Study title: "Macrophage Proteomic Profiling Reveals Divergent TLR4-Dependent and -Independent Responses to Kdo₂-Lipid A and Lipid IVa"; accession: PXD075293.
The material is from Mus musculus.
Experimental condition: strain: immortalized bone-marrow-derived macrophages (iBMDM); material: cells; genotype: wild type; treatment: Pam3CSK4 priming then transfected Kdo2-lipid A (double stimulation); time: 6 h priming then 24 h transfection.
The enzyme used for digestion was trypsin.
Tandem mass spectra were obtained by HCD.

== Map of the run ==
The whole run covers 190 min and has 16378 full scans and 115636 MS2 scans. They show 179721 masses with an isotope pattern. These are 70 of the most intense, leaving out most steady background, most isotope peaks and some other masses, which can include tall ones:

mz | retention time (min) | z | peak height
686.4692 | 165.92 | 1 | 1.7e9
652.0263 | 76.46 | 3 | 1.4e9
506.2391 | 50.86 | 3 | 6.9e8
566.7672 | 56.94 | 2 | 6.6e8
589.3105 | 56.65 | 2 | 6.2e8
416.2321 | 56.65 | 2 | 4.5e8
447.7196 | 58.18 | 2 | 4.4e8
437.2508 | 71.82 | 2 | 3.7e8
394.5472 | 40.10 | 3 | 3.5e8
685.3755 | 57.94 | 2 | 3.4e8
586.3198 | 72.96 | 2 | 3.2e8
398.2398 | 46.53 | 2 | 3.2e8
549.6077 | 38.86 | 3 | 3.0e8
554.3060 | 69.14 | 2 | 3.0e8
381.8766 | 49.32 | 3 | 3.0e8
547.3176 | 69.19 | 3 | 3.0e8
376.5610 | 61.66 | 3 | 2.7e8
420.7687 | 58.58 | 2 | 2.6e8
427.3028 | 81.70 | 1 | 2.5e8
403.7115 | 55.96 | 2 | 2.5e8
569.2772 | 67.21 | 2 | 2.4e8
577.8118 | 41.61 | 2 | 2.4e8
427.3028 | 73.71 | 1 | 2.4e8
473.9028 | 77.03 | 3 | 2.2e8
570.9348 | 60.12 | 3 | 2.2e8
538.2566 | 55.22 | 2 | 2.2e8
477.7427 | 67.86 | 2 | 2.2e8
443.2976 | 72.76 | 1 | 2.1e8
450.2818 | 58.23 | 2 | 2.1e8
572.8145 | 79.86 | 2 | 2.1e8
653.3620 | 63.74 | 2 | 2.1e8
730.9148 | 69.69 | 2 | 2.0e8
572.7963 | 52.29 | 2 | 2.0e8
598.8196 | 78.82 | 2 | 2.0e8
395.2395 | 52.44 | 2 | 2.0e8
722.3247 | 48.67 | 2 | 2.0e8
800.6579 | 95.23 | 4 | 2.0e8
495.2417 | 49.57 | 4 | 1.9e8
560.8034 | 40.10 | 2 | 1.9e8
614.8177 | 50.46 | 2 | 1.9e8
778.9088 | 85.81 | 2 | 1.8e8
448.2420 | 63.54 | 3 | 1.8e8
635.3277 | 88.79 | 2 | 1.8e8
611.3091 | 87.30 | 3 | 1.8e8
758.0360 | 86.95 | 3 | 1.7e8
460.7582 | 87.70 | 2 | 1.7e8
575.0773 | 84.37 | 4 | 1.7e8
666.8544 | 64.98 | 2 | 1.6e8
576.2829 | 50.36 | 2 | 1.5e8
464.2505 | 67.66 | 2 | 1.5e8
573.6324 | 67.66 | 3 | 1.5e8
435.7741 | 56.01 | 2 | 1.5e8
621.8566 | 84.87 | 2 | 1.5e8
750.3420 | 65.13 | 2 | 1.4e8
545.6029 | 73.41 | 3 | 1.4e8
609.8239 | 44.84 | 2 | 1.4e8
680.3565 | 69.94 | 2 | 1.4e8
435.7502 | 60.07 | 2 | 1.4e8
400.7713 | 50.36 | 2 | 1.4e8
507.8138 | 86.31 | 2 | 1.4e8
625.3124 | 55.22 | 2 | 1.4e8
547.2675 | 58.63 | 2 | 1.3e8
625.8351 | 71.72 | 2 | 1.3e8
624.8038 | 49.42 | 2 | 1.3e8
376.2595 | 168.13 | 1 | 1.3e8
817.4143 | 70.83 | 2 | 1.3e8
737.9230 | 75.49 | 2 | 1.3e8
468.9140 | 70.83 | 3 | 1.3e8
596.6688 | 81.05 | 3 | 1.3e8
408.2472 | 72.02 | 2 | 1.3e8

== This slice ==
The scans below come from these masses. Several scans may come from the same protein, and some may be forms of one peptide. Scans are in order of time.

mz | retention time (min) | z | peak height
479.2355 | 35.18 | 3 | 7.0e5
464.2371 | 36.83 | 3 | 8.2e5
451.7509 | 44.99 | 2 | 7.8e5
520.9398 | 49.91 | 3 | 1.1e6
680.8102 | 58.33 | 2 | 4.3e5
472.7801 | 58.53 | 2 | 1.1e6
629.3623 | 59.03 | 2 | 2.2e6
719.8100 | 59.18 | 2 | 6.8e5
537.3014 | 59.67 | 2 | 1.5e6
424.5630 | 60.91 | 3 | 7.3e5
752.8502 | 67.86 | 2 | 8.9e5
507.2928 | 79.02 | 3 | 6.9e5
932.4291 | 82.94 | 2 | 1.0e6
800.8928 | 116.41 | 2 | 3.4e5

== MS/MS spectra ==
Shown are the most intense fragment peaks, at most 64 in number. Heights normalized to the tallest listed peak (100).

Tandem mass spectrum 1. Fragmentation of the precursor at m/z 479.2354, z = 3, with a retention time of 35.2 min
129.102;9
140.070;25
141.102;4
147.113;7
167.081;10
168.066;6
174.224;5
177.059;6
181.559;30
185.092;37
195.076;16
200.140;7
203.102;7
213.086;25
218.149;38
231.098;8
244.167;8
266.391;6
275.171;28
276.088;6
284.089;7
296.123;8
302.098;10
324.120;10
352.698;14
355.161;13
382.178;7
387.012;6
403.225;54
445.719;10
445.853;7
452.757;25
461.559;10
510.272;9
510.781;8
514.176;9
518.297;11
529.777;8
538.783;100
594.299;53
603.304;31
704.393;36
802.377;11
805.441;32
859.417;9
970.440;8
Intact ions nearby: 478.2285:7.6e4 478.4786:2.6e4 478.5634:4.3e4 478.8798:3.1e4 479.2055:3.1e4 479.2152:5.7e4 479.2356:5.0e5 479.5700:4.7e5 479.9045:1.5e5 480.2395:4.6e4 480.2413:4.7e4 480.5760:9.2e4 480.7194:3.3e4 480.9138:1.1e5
Candidate: ETEGDVTSVK[+57.0215]DAK
Conf.: 50%
Lower-ranked matches: ETEGDVTSVKD[+57.0215]AK (confidence 20%)
The site of the modification is ambiguous.
Peak labels (first sequence): 129.102 -> y1-H2O | 147.113 -> y1 | 200.140 -> y2-H2O | 203.102 -> a2 | 213.086 -> b2-H2O | 218.149 -> y2 | 231.098 -> b2 | 284.089 -> EGD-H2O internal | 302.098 -> EGD internal | 352.698 -> y6 2+ | 403.225 -> y7 2+ | 452.757 -> y8 2+ | 510.272 -> y9 2+ | 514.176 -> b5-H2O | 518.297 -> y4 | 529.777 -> y10-H2O 2+ | 538.783 -> y10 2+ | 594.299 -> y11-H2O 2+ | 603.304 -> y11 2+ | 704.393 -> y6 | 805.441 -> y7

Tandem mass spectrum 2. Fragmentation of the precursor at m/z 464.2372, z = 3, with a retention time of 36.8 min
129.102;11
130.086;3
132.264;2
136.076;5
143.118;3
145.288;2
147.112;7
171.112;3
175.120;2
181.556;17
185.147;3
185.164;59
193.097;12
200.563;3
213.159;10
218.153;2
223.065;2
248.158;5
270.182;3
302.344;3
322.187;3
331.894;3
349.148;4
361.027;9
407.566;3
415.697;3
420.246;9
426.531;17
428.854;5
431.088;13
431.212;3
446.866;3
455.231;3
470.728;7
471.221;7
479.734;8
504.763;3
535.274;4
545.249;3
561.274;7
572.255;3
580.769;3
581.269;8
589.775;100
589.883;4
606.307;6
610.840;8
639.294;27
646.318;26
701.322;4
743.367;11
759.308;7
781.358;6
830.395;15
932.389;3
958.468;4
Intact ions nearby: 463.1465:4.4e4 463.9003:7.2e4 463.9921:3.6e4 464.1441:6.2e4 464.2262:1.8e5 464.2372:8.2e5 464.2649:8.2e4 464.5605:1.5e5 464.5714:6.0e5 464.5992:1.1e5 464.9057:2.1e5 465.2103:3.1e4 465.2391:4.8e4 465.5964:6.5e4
Candidate: VIGYQSHADTATK
Conf.: 99%
Peak labels: 129.102 -> y1-H2O | 130.086 -> y1-NH3 | 136.076 -> imm Y | 143.118 -> IG-CO internal | 147.112 -> y1 | 171.112 -> IG internal | 185.164 -> a2 | 213.159 -> b2 | 248.158 -> y2 | 270.182 -> b3 | 349.148 -> GYQ internal | 415.697 -> y8 2+ | 420.246 -> y4 | 431.212 -> y12 3+ | 470.728 -> y9-H2O 2+ | 471.221 -> y9-NH3 2+ | 479.734 -> y9 2+ | 535.274 -> y5 | 561.274 -> y10 2+ | 580.769 -> y11-H2O 2+ | 581.269 -> y11-NH3 2+ | 589.775 -> y11 2+ | 606.307 -> y6 | 646.318 -> y12 2+ | 743.367 -> y7 | 830.395 -> y8 | 958.468 -> y9

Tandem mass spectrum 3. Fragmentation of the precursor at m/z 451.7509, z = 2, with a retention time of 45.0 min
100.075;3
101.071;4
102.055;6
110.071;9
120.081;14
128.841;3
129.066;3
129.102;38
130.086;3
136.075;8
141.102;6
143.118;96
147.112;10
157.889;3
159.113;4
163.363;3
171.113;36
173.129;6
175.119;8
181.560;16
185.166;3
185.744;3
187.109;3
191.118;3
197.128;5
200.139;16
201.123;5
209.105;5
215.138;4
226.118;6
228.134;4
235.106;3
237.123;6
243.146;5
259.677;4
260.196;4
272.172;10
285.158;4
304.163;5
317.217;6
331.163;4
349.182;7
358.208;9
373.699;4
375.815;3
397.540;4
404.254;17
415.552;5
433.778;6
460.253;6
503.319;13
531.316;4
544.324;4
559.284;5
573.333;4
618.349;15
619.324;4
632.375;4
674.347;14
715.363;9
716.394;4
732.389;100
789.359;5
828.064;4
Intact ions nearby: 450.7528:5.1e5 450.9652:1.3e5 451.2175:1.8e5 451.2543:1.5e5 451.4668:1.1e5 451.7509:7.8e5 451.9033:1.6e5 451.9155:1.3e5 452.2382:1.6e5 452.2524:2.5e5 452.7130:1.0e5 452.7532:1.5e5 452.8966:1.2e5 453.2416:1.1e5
Candidate: AVNDVSGLK
Conf.: 99%
Peak labels: 129.102 -> y1-H2O | 130.086 -> y1-NH3 | 143.118 -> a2 | 147.112 -> y1 | 159.113 -> VS-CO internal | 171.113 -> b2 | 187.109 -> VS internal | 260.196 -> y2 | 285.158 -> b3 | 317.217 -> y3 | 404.254 -> y4 | 503.319 -> y5 | 618.349 -> y6 | 715.363 -> y7-NH3 | 732.389 -> y7

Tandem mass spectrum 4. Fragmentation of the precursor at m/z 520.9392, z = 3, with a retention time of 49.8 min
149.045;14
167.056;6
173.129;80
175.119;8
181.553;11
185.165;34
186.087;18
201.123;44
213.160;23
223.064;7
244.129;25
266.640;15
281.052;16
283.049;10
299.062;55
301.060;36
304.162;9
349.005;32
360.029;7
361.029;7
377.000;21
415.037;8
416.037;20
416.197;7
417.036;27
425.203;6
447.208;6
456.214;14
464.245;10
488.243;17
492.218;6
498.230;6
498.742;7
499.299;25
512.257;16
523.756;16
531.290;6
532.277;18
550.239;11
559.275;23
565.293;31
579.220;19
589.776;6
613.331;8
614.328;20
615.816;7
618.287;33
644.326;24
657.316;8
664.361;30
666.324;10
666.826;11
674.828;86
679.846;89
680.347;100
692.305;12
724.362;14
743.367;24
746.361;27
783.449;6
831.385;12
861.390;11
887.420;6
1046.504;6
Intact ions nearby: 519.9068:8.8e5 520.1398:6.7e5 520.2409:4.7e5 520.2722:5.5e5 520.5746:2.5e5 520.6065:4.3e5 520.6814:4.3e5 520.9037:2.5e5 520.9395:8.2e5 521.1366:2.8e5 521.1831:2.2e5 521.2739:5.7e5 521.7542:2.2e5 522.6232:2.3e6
Candidate: IVIGYQSH[+57.0215]ADTATK
Conf.: 20%
Lower-ranked matches: IVIGYQSHAD[+57.0215]TATK (confidence 10%)
The site of the modification is ambiguous.
Peak labels (first sequence): 185.165 -> a2 | 213.160 -> b2 | 589.776 -> y10 2+ | 618.287 -> y11 2+ | 674.828 -> y12 2+ | 724.362 -> y13 2+ | 887.420 -> y8

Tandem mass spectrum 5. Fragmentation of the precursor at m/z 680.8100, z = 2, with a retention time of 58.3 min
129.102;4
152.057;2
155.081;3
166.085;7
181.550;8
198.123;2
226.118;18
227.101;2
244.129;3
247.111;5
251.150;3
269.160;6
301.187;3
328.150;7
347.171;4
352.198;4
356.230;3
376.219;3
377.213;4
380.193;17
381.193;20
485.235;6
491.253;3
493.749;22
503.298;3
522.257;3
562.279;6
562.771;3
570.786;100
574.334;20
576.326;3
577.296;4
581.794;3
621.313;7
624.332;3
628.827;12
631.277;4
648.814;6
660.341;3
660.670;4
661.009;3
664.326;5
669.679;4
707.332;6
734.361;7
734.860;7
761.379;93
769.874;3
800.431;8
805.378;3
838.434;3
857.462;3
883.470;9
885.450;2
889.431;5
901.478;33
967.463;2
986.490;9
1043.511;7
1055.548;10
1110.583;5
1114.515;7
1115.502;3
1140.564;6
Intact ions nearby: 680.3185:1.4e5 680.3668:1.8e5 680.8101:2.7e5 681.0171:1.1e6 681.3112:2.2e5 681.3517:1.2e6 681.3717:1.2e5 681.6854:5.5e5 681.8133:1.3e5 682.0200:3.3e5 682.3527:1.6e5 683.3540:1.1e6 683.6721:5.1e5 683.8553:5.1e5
Candidate: VM[+15.9949]M[+15.9949]ESFIDTQK
Conf.: 90%
Peak labels: 129.102 -> y1-H2O | 247.111 -> b2 | 376.219 -> y3 | 491.253 -> y4 | 631.277 -> y10 2+ | 648.814 -> parent-CH4SO 2+ | 734.361 -> y6-NH3 | 838.434 -> y7 | 967.463 -> y8 | 1114.515 -> y9
Probably co-isolated: KVQFAPETPGPQPSAETTR, charge 3, m/z 681.02; its peaks: 356.230 -> b3 | 377.213 -> y3 | 503.298 -> b4 | 574.334 -> b5 | 577.296 -> y5 | 664.326 -> y6 | 761.379 -> y7 | 800.431 -> b7 | 901.478 -> b8 | 986.490 -> y9 | 1043.511 -> y10 | 1055.548 -> b10 | 1140.564 -> y11

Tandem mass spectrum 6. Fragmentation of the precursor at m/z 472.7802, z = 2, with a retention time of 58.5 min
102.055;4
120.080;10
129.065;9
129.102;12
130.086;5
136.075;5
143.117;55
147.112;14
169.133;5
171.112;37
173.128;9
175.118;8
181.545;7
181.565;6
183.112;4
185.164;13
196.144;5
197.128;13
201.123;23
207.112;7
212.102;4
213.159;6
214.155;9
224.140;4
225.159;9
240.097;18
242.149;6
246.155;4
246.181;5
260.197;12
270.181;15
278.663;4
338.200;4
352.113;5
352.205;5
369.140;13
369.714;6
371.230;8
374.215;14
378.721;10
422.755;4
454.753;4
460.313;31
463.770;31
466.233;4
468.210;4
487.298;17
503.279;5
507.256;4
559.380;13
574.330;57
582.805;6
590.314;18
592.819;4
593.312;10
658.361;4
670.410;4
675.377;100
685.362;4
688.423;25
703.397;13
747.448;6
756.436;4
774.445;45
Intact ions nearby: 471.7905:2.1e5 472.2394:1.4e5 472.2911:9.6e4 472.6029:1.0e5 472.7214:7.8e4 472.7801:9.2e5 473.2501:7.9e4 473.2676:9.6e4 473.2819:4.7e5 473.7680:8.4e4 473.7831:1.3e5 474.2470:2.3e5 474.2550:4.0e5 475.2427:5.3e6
Candidate: GIVTSLQAR
Conf.: 99%
Peak labels: 143.117 -> a2 | 171.112 -> b2 | 173.128 -> VT-CO internal | 175.118 -> y1 | 183.112 -> VT-H2O internal | 185.164 -> IV-CO internal | 201.123 -> VT internal | 213.159 -> IV internal | 214.155 -> LQ-CO internal | 242.149 -> LQ internal | 246.155 -> y2 | 270.181 -> b3 | 278.663 -> y5-H2O 2+ | 371.230 -> b4 | 374.215 -> y3 | 378.721 -> y7-H2O 2+ | 463.770 -> parent-H2O 2+ | 487.298 -> y4 | 574.330 -> y5 | 675.377 -> y6 | 756.436 -> y7-H2O | 774.445 -> y7

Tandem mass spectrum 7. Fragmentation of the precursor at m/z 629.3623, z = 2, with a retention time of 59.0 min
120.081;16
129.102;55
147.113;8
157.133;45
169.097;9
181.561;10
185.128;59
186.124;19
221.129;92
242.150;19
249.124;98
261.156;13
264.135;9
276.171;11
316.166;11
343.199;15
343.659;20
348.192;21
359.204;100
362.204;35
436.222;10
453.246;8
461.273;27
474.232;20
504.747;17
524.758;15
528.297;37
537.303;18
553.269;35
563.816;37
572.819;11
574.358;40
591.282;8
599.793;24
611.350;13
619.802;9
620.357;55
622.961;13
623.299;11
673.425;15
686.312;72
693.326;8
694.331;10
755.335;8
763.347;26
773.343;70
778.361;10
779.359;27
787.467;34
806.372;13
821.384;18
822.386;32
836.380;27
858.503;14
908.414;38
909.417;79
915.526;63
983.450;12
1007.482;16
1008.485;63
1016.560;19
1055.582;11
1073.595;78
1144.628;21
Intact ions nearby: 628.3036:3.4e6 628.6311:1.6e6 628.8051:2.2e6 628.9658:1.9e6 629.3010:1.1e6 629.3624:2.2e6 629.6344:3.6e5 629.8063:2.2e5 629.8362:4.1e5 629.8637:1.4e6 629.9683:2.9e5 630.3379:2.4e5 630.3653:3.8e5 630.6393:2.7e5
Candidate: IAGTGANVIVTGGK
Conf.: 99%
Peak labels: 129.102 -> y1-H2O | 147.113 -> y1 | 157.133 -> a2 | 185.128 -> b2 | 186.124 -> y2-H2O | 242.150 -> b3 | 261.156 -> y3 | 343.199 -> b4 | 362.204 -> y4 | 453.246 -> b6-H2O | 461.273 -> y5 | 528.297 -> y12-H2O 2+ | 537.303 -> y12 2+ | 563.816 -> y13-H2O 2+ | 572.819 -> y13 2+ | 574.358 -> y6 | 620.357 -> parent-H2O 2+ | 673.425 -> y7 | 787.467 -> y8 | 858.503 -> y9 | 915.526 -> y10 | 1055.582 -> y12-H2O | 1073.595 -> y12 | 1144.628 -> y13

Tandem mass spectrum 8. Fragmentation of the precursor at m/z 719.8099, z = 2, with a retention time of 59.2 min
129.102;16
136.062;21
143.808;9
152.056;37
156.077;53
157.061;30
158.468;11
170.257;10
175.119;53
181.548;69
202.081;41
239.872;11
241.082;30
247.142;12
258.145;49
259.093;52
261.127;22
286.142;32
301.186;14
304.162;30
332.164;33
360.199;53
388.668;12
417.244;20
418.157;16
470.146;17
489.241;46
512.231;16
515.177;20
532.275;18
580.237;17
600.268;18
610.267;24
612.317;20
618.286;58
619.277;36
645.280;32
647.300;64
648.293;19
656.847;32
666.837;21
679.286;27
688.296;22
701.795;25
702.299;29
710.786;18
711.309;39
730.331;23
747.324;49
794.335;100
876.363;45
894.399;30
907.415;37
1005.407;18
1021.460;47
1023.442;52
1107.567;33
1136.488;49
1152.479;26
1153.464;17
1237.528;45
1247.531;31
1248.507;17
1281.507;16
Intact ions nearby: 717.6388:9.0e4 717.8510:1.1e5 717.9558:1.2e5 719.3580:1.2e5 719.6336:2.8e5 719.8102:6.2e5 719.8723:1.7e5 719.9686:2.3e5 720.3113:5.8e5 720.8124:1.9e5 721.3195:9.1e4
Candidate: [+57.0215]-GSTDNLM[+15.9949]DDIER
Conf.: 60%
Peak labels: 175.119 -> y1 | 202.081 -> b2 | 304.162 -> y2 | 388.668 -> y6-H2O 2+ | 417.244 -> y3 | 418.157 -> b4 | 515.177 -> b5-NH3 | 532.275 -> y4 | 610.267 -> y10-H2O 2+ | 619.277 -> y10 2+ | 645.280 -> b6 | 647.300 -> y5 | 730.331 -> y6-CH4SO | 794.335 -> y6 | 907.415 -> y7 | 1021.460 -> y8 | 1136.488 -> y9 | 1237.528 -> y10

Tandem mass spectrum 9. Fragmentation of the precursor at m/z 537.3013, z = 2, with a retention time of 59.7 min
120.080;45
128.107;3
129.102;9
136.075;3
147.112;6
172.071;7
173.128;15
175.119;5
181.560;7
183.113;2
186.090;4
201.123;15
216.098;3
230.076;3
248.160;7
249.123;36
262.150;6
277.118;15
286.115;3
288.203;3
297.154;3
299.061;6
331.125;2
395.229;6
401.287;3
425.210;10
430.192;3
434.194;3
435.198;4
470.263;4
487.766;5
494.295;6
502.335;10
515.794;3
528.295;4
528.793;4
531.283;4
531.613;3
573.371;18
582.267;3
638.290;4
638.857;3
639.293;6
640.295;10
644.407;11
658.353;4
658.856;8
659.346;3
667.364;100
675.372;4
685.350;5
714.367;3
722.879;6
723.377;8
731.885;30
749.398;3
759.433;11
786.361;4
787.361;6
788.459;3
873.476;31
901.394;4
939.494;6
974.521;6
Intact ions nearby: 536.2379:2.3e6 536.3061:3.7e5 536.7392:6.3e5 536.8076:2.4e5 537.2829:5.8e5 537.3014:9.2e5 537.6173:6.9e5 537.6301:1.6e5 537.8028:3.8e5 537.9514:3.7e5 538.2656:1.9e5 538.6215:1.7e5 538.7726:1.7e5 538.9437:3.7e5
Candidate: VTNDAATILR
Conf.: 99%
Peak labels: 173.128 -> a2 | 175.119 -> y1 | 183.113 -> b2-H2O | 201.123 -> b2 | 288.203 -> y2 | 297.154 -> b3-H2O | 331.125 -> TND internal | 401.287 -> y3 | 430.192 -> b4 | 487.766 -> y9 2+ | 502.335 -> y4 | 528.295 -> parent-H2O 2+ | 528.793 -> parent-H2O 2+ isotope | 573.371 -> y5 | 644.407 -> y6 | 759.433 -> y7 | 873.476 -> y8 | 974.521 -> y9

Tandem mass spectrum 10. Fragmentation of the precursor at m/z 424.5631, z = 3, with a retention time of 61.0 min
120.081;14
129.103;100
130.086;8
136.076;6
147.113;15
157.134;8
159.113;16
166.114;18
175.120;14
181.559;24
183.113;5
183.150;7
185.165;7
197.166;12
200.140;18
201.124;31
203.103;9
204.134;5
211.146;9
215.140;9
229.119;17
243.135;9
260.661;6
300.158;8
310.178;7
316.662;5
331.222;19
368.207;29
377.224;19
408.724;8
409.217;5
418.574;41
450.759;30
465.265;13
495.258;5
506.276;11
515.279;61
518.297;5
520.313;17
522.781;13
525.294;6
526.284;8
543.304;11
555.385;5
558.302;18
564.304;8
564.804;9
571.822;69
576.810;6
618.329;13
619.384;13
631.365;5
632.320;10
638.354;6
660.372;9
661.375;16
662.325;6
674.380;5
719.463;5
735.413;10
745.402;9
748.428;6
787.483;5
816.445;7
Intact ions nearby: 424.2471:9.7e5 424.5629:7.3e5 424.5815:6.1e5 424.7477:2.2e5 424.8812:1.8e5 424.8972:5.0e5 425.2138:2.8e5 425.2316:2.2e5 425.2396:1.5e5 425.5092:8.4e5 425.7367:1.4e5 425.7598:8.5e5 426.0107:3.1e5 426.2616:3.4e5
Candidate: [+57.0215]-VADIALHYANK
Conf.: 85%
Peak labels: 129.103 -> a1 | 130.086 -> y1-NH3 | 136.076 -> imm Y | 147.113 -> y1 | 200.140 -> a2 | 300.158 -> ADI internal | 316.662 -> y5 2+ | 408.724 -> y7 2+ | 465.265 -> y8 2+ | 495.258 -> y4 | 506.276 -> b9 2+ | 522.781 -> y9 2+ | 558.302 -> y10 2+ | 632.320 -> y5 | 745.402 -> y6 | 816.445 -> y7

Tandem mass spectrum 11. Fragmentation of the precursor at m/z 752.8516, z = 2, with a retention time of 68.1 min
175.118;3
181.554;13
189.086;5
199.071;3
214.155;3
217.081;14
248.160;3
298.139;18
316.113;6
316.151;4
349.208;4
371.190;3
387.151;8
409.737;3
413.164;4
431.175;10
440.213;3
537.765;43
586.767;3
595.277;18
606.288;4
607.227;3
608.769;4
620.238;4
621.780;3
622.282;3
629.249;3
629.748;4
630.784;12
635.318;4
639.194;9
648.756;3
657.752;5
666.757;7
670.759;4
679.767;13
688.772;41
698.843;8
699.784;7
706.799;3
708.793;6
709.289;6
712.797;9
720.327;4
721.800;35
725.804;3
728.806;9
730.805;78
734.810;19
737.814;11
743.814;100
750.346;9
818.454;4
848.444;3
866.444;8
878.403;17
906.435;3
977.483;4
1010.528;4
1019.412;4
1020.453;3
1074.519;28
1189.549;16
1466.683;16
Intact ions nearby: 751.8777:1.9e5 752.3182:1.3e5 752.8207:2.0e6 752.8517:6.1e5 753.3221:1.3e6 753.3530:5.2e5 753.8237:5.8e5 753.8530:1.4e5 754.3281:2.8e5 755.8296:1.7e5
Candidate: DTVDPVQDEM[+15.9949]LAR
Conf.: 99%
Peak labels: 175.118 -> y1 | 189.086 -> a2 | 199.071 -> b2-H2O | 217.081 -> b2 | 298.139 -> b3-H2O | 316.151 -> b3 | 413.164 -> b4-H2O | 431.175 -> b4 | 440.213 -> DPVQ internal | 537.765 -> y9 2+ | 586.767 -> y10-NH3 2+ | 595.277 -> y10 2+ | 635.318 -> y5 | 750.346 -> y6 | 878.403 -> y7 | 977.483 -> y8 | 1010.528 -> y9-CH4SO | 1074.519 -> y9 | 1189.549 -> y10

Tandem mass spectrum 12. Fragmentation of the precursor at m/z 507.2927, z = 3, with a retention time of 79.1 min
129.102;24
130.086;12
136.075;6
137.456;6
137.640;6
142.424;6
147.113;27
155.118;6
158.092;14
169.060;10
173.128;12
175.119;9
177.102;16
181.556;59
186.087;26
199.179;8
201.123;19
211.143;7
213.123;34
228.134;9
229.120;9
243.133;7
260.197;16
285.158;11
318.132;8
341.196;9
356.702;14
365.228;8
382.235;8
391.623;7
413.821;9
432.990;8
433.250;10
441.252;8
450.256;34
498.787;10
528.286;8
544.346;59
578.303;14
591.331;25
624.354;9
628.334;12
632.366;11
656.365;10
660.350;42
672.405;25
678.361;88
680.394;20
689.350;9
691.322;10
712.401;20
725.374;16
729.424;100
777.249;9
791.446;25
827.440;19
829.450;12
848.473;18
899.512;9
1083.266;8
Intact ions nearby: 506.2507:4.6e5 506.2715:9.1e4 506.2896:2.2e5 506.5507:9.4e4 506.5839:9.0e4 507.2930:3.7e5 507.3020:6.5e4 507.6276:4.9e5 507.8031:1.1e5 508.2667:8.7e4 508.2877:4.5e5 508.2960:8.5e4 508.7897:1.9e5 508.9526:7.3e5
Candidate: KPFAFSLGQGQVIK
Conf.: 99%
Peak labels: 129.102 -> y1-H2O | 130.086 -> y1-NH3 | 147.113 -> y1 | 158.092 -> GQ-CO internal | 173.128 -> SL-CO internal | 186.087 -> GQ internal | 201.123 -> SL internal | 228.134 -> QV internal | 260.197 -> y2 | 285.158 -> GQV internal | 356.702 -> y7-NH3 2+ | 544.346 -> y5 | 591.331 -> b5 | 660.350 -> b6-H2O | 672.405 -> y6 | 678.361 -> b6 | 712.401 -> y7-NH3 | 729.424 -> y7 | 791.446 -> b7 | 848.473 -> b8

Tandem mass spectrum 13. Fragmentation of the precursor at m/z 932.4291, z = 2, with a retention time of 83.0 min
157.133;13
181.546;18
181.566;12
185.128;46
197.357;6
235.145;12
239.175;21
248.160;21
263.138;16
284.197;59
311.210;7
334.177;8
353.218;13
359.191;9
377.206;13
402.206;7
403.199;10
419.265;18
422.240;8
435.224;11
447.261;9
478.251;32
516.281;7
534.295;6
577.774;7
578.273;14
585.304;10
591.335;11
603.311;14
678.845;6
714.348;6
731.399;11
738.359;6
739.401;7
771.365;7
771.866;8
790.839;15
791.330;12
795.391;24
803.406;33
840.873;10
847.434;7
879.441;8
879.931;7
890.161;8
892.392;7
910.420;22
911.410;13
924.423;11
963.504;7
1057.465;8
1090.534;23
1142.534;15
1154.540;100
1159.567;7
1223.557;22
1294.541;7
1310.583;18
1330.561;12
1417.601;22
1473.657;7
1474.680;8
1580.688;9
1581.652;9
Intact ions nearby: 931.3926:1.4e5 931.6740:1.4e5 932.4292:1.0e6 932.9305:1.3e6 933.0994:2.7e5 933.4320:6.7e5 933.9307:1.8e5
Candidate: IAVYSC[+57.0215]P[+15.9949]FDGM[+15.9949]ITETK
Conf.: 70%
Peak labels: 157.133 -> a2 | 185.128 -> b2 | 248.160 -> y2 | 284.197 -> b3 | 334.177 -> AVY internal | 359.191 -> y3-H2O | 377.206 -> y3 | 419.265 -> a4 | 447.261 -> b4 | 478.251 -> y4 | 516.281 -> b5-H2O | 534.295 -> b5 | 591.335 -> y5 | 731.399 -> y7-CH4SO | 738.359 -> y6 | 790.839 -> y13 2+ | 795.391 -> y7 | 910.420 -> y8 | 1330.561 -> y11 | 1417.601 -> y12

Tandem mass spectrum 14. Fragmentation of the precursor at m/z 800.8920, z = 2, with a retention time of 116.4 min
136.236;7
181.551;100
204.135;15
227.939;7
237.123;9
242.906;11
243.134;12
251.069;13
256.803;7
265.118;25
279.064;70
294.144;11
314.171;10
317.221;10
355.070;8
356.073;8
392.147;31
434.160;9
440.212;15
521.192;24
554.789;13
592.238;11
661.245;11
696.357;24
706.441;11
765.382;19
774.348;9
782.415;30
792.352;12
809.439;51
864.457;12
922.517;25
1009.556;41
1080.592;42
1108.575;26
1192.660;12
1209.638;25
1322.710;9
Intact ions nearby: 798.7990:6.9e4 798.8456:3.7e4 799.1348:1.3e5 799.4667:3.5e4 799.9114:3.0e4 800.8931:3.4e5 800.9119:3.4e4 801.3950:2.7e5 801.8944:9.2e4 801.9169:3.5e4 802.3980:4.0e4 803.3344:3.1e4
Candidate: DM[+31.9898]LEASILDTYLGK
Conf.: 90%
Peak labels: 204.135 -> y2 | 237.123 -> TY-CO internal | 243.134 -> LE internal | 251.069 -> a2 | 265.118 -> TY internal | 279.064 -> b2 | 314.171 -> LEA internal | 317.221 -> y3 | 392.147 -> b3 | 521.192 -> b4 | 661.245 -> b6-H2O | 696.357 -> y6 | 792.352 -> b7 | 809.439 -> y7 | 922.517 -> y8 | 1009.556 -> y9 | 1080.592 -> y10 | 1209.638 -> y11 | 1322.710 -> y12

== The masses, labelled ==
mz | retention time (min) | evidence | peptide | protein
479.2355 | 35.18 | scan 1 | ETEGDVTSVK[+57.0215]DAK (uncertain) | Cct8, if the peptide is right
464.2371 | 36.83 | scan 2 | VIGYQSHADTATK | Eif4e
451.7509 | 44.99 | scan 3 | AVNDVSGLK | Ebna1bp2
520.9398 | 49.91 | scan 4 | IVIGYQSH[+57.0215]ADTATK (only a guess) | Eif4e, if the peptide is right
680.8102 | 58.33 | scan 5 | VM[+15.9949]M[+15.9949]ESFIDTQK | Mcm2
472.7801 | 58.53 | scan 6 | GIVTSLQAR | Mcm2
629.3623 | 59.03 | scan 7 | IAGTGANVIVTGGK | Cct8
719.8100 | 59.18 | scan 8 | [+57.0215]-GSTDNLM[+15.9949]DDIER (uncertain) | Cct8, if the peptide is right
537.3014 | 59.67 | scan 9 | VTNDAATILR | Cct8
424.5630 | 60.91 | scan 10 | [+57.0215]-VADIALHYANK | Cct8
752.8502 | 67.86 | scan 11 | DTVDPVQDEM[+15.9949]LAR | Mcm2
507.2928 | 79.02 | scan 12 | KPFAFSLGQGQVIK | Fkbp5
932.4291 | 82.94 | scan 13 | IAVYSC[+57.0215]P[+15.9949]FDGM[+15.9949]ITETK (uncertain) | Cct8, if the peptide is right
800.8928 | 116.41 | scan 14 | DM[+31.9898]LEASILDTYLGK | Cct8

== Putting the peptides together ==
- Scans 5, 6 and 11: 3 peptides of DNA replication licensing factor MCM2 (Mcm2, P97310). These scans cover residues 615-623, 665-677 and 797-807 of its 904 residues.
- Scans 7, 9, 10 and 14: 4 peptides of T-complex protein 1 subunit theta (Cct8, P42932). These scans cover residues 65-74, 283-307 and 491-504 of its 548 residues. Scans 1, 8 and 13 may belong here too.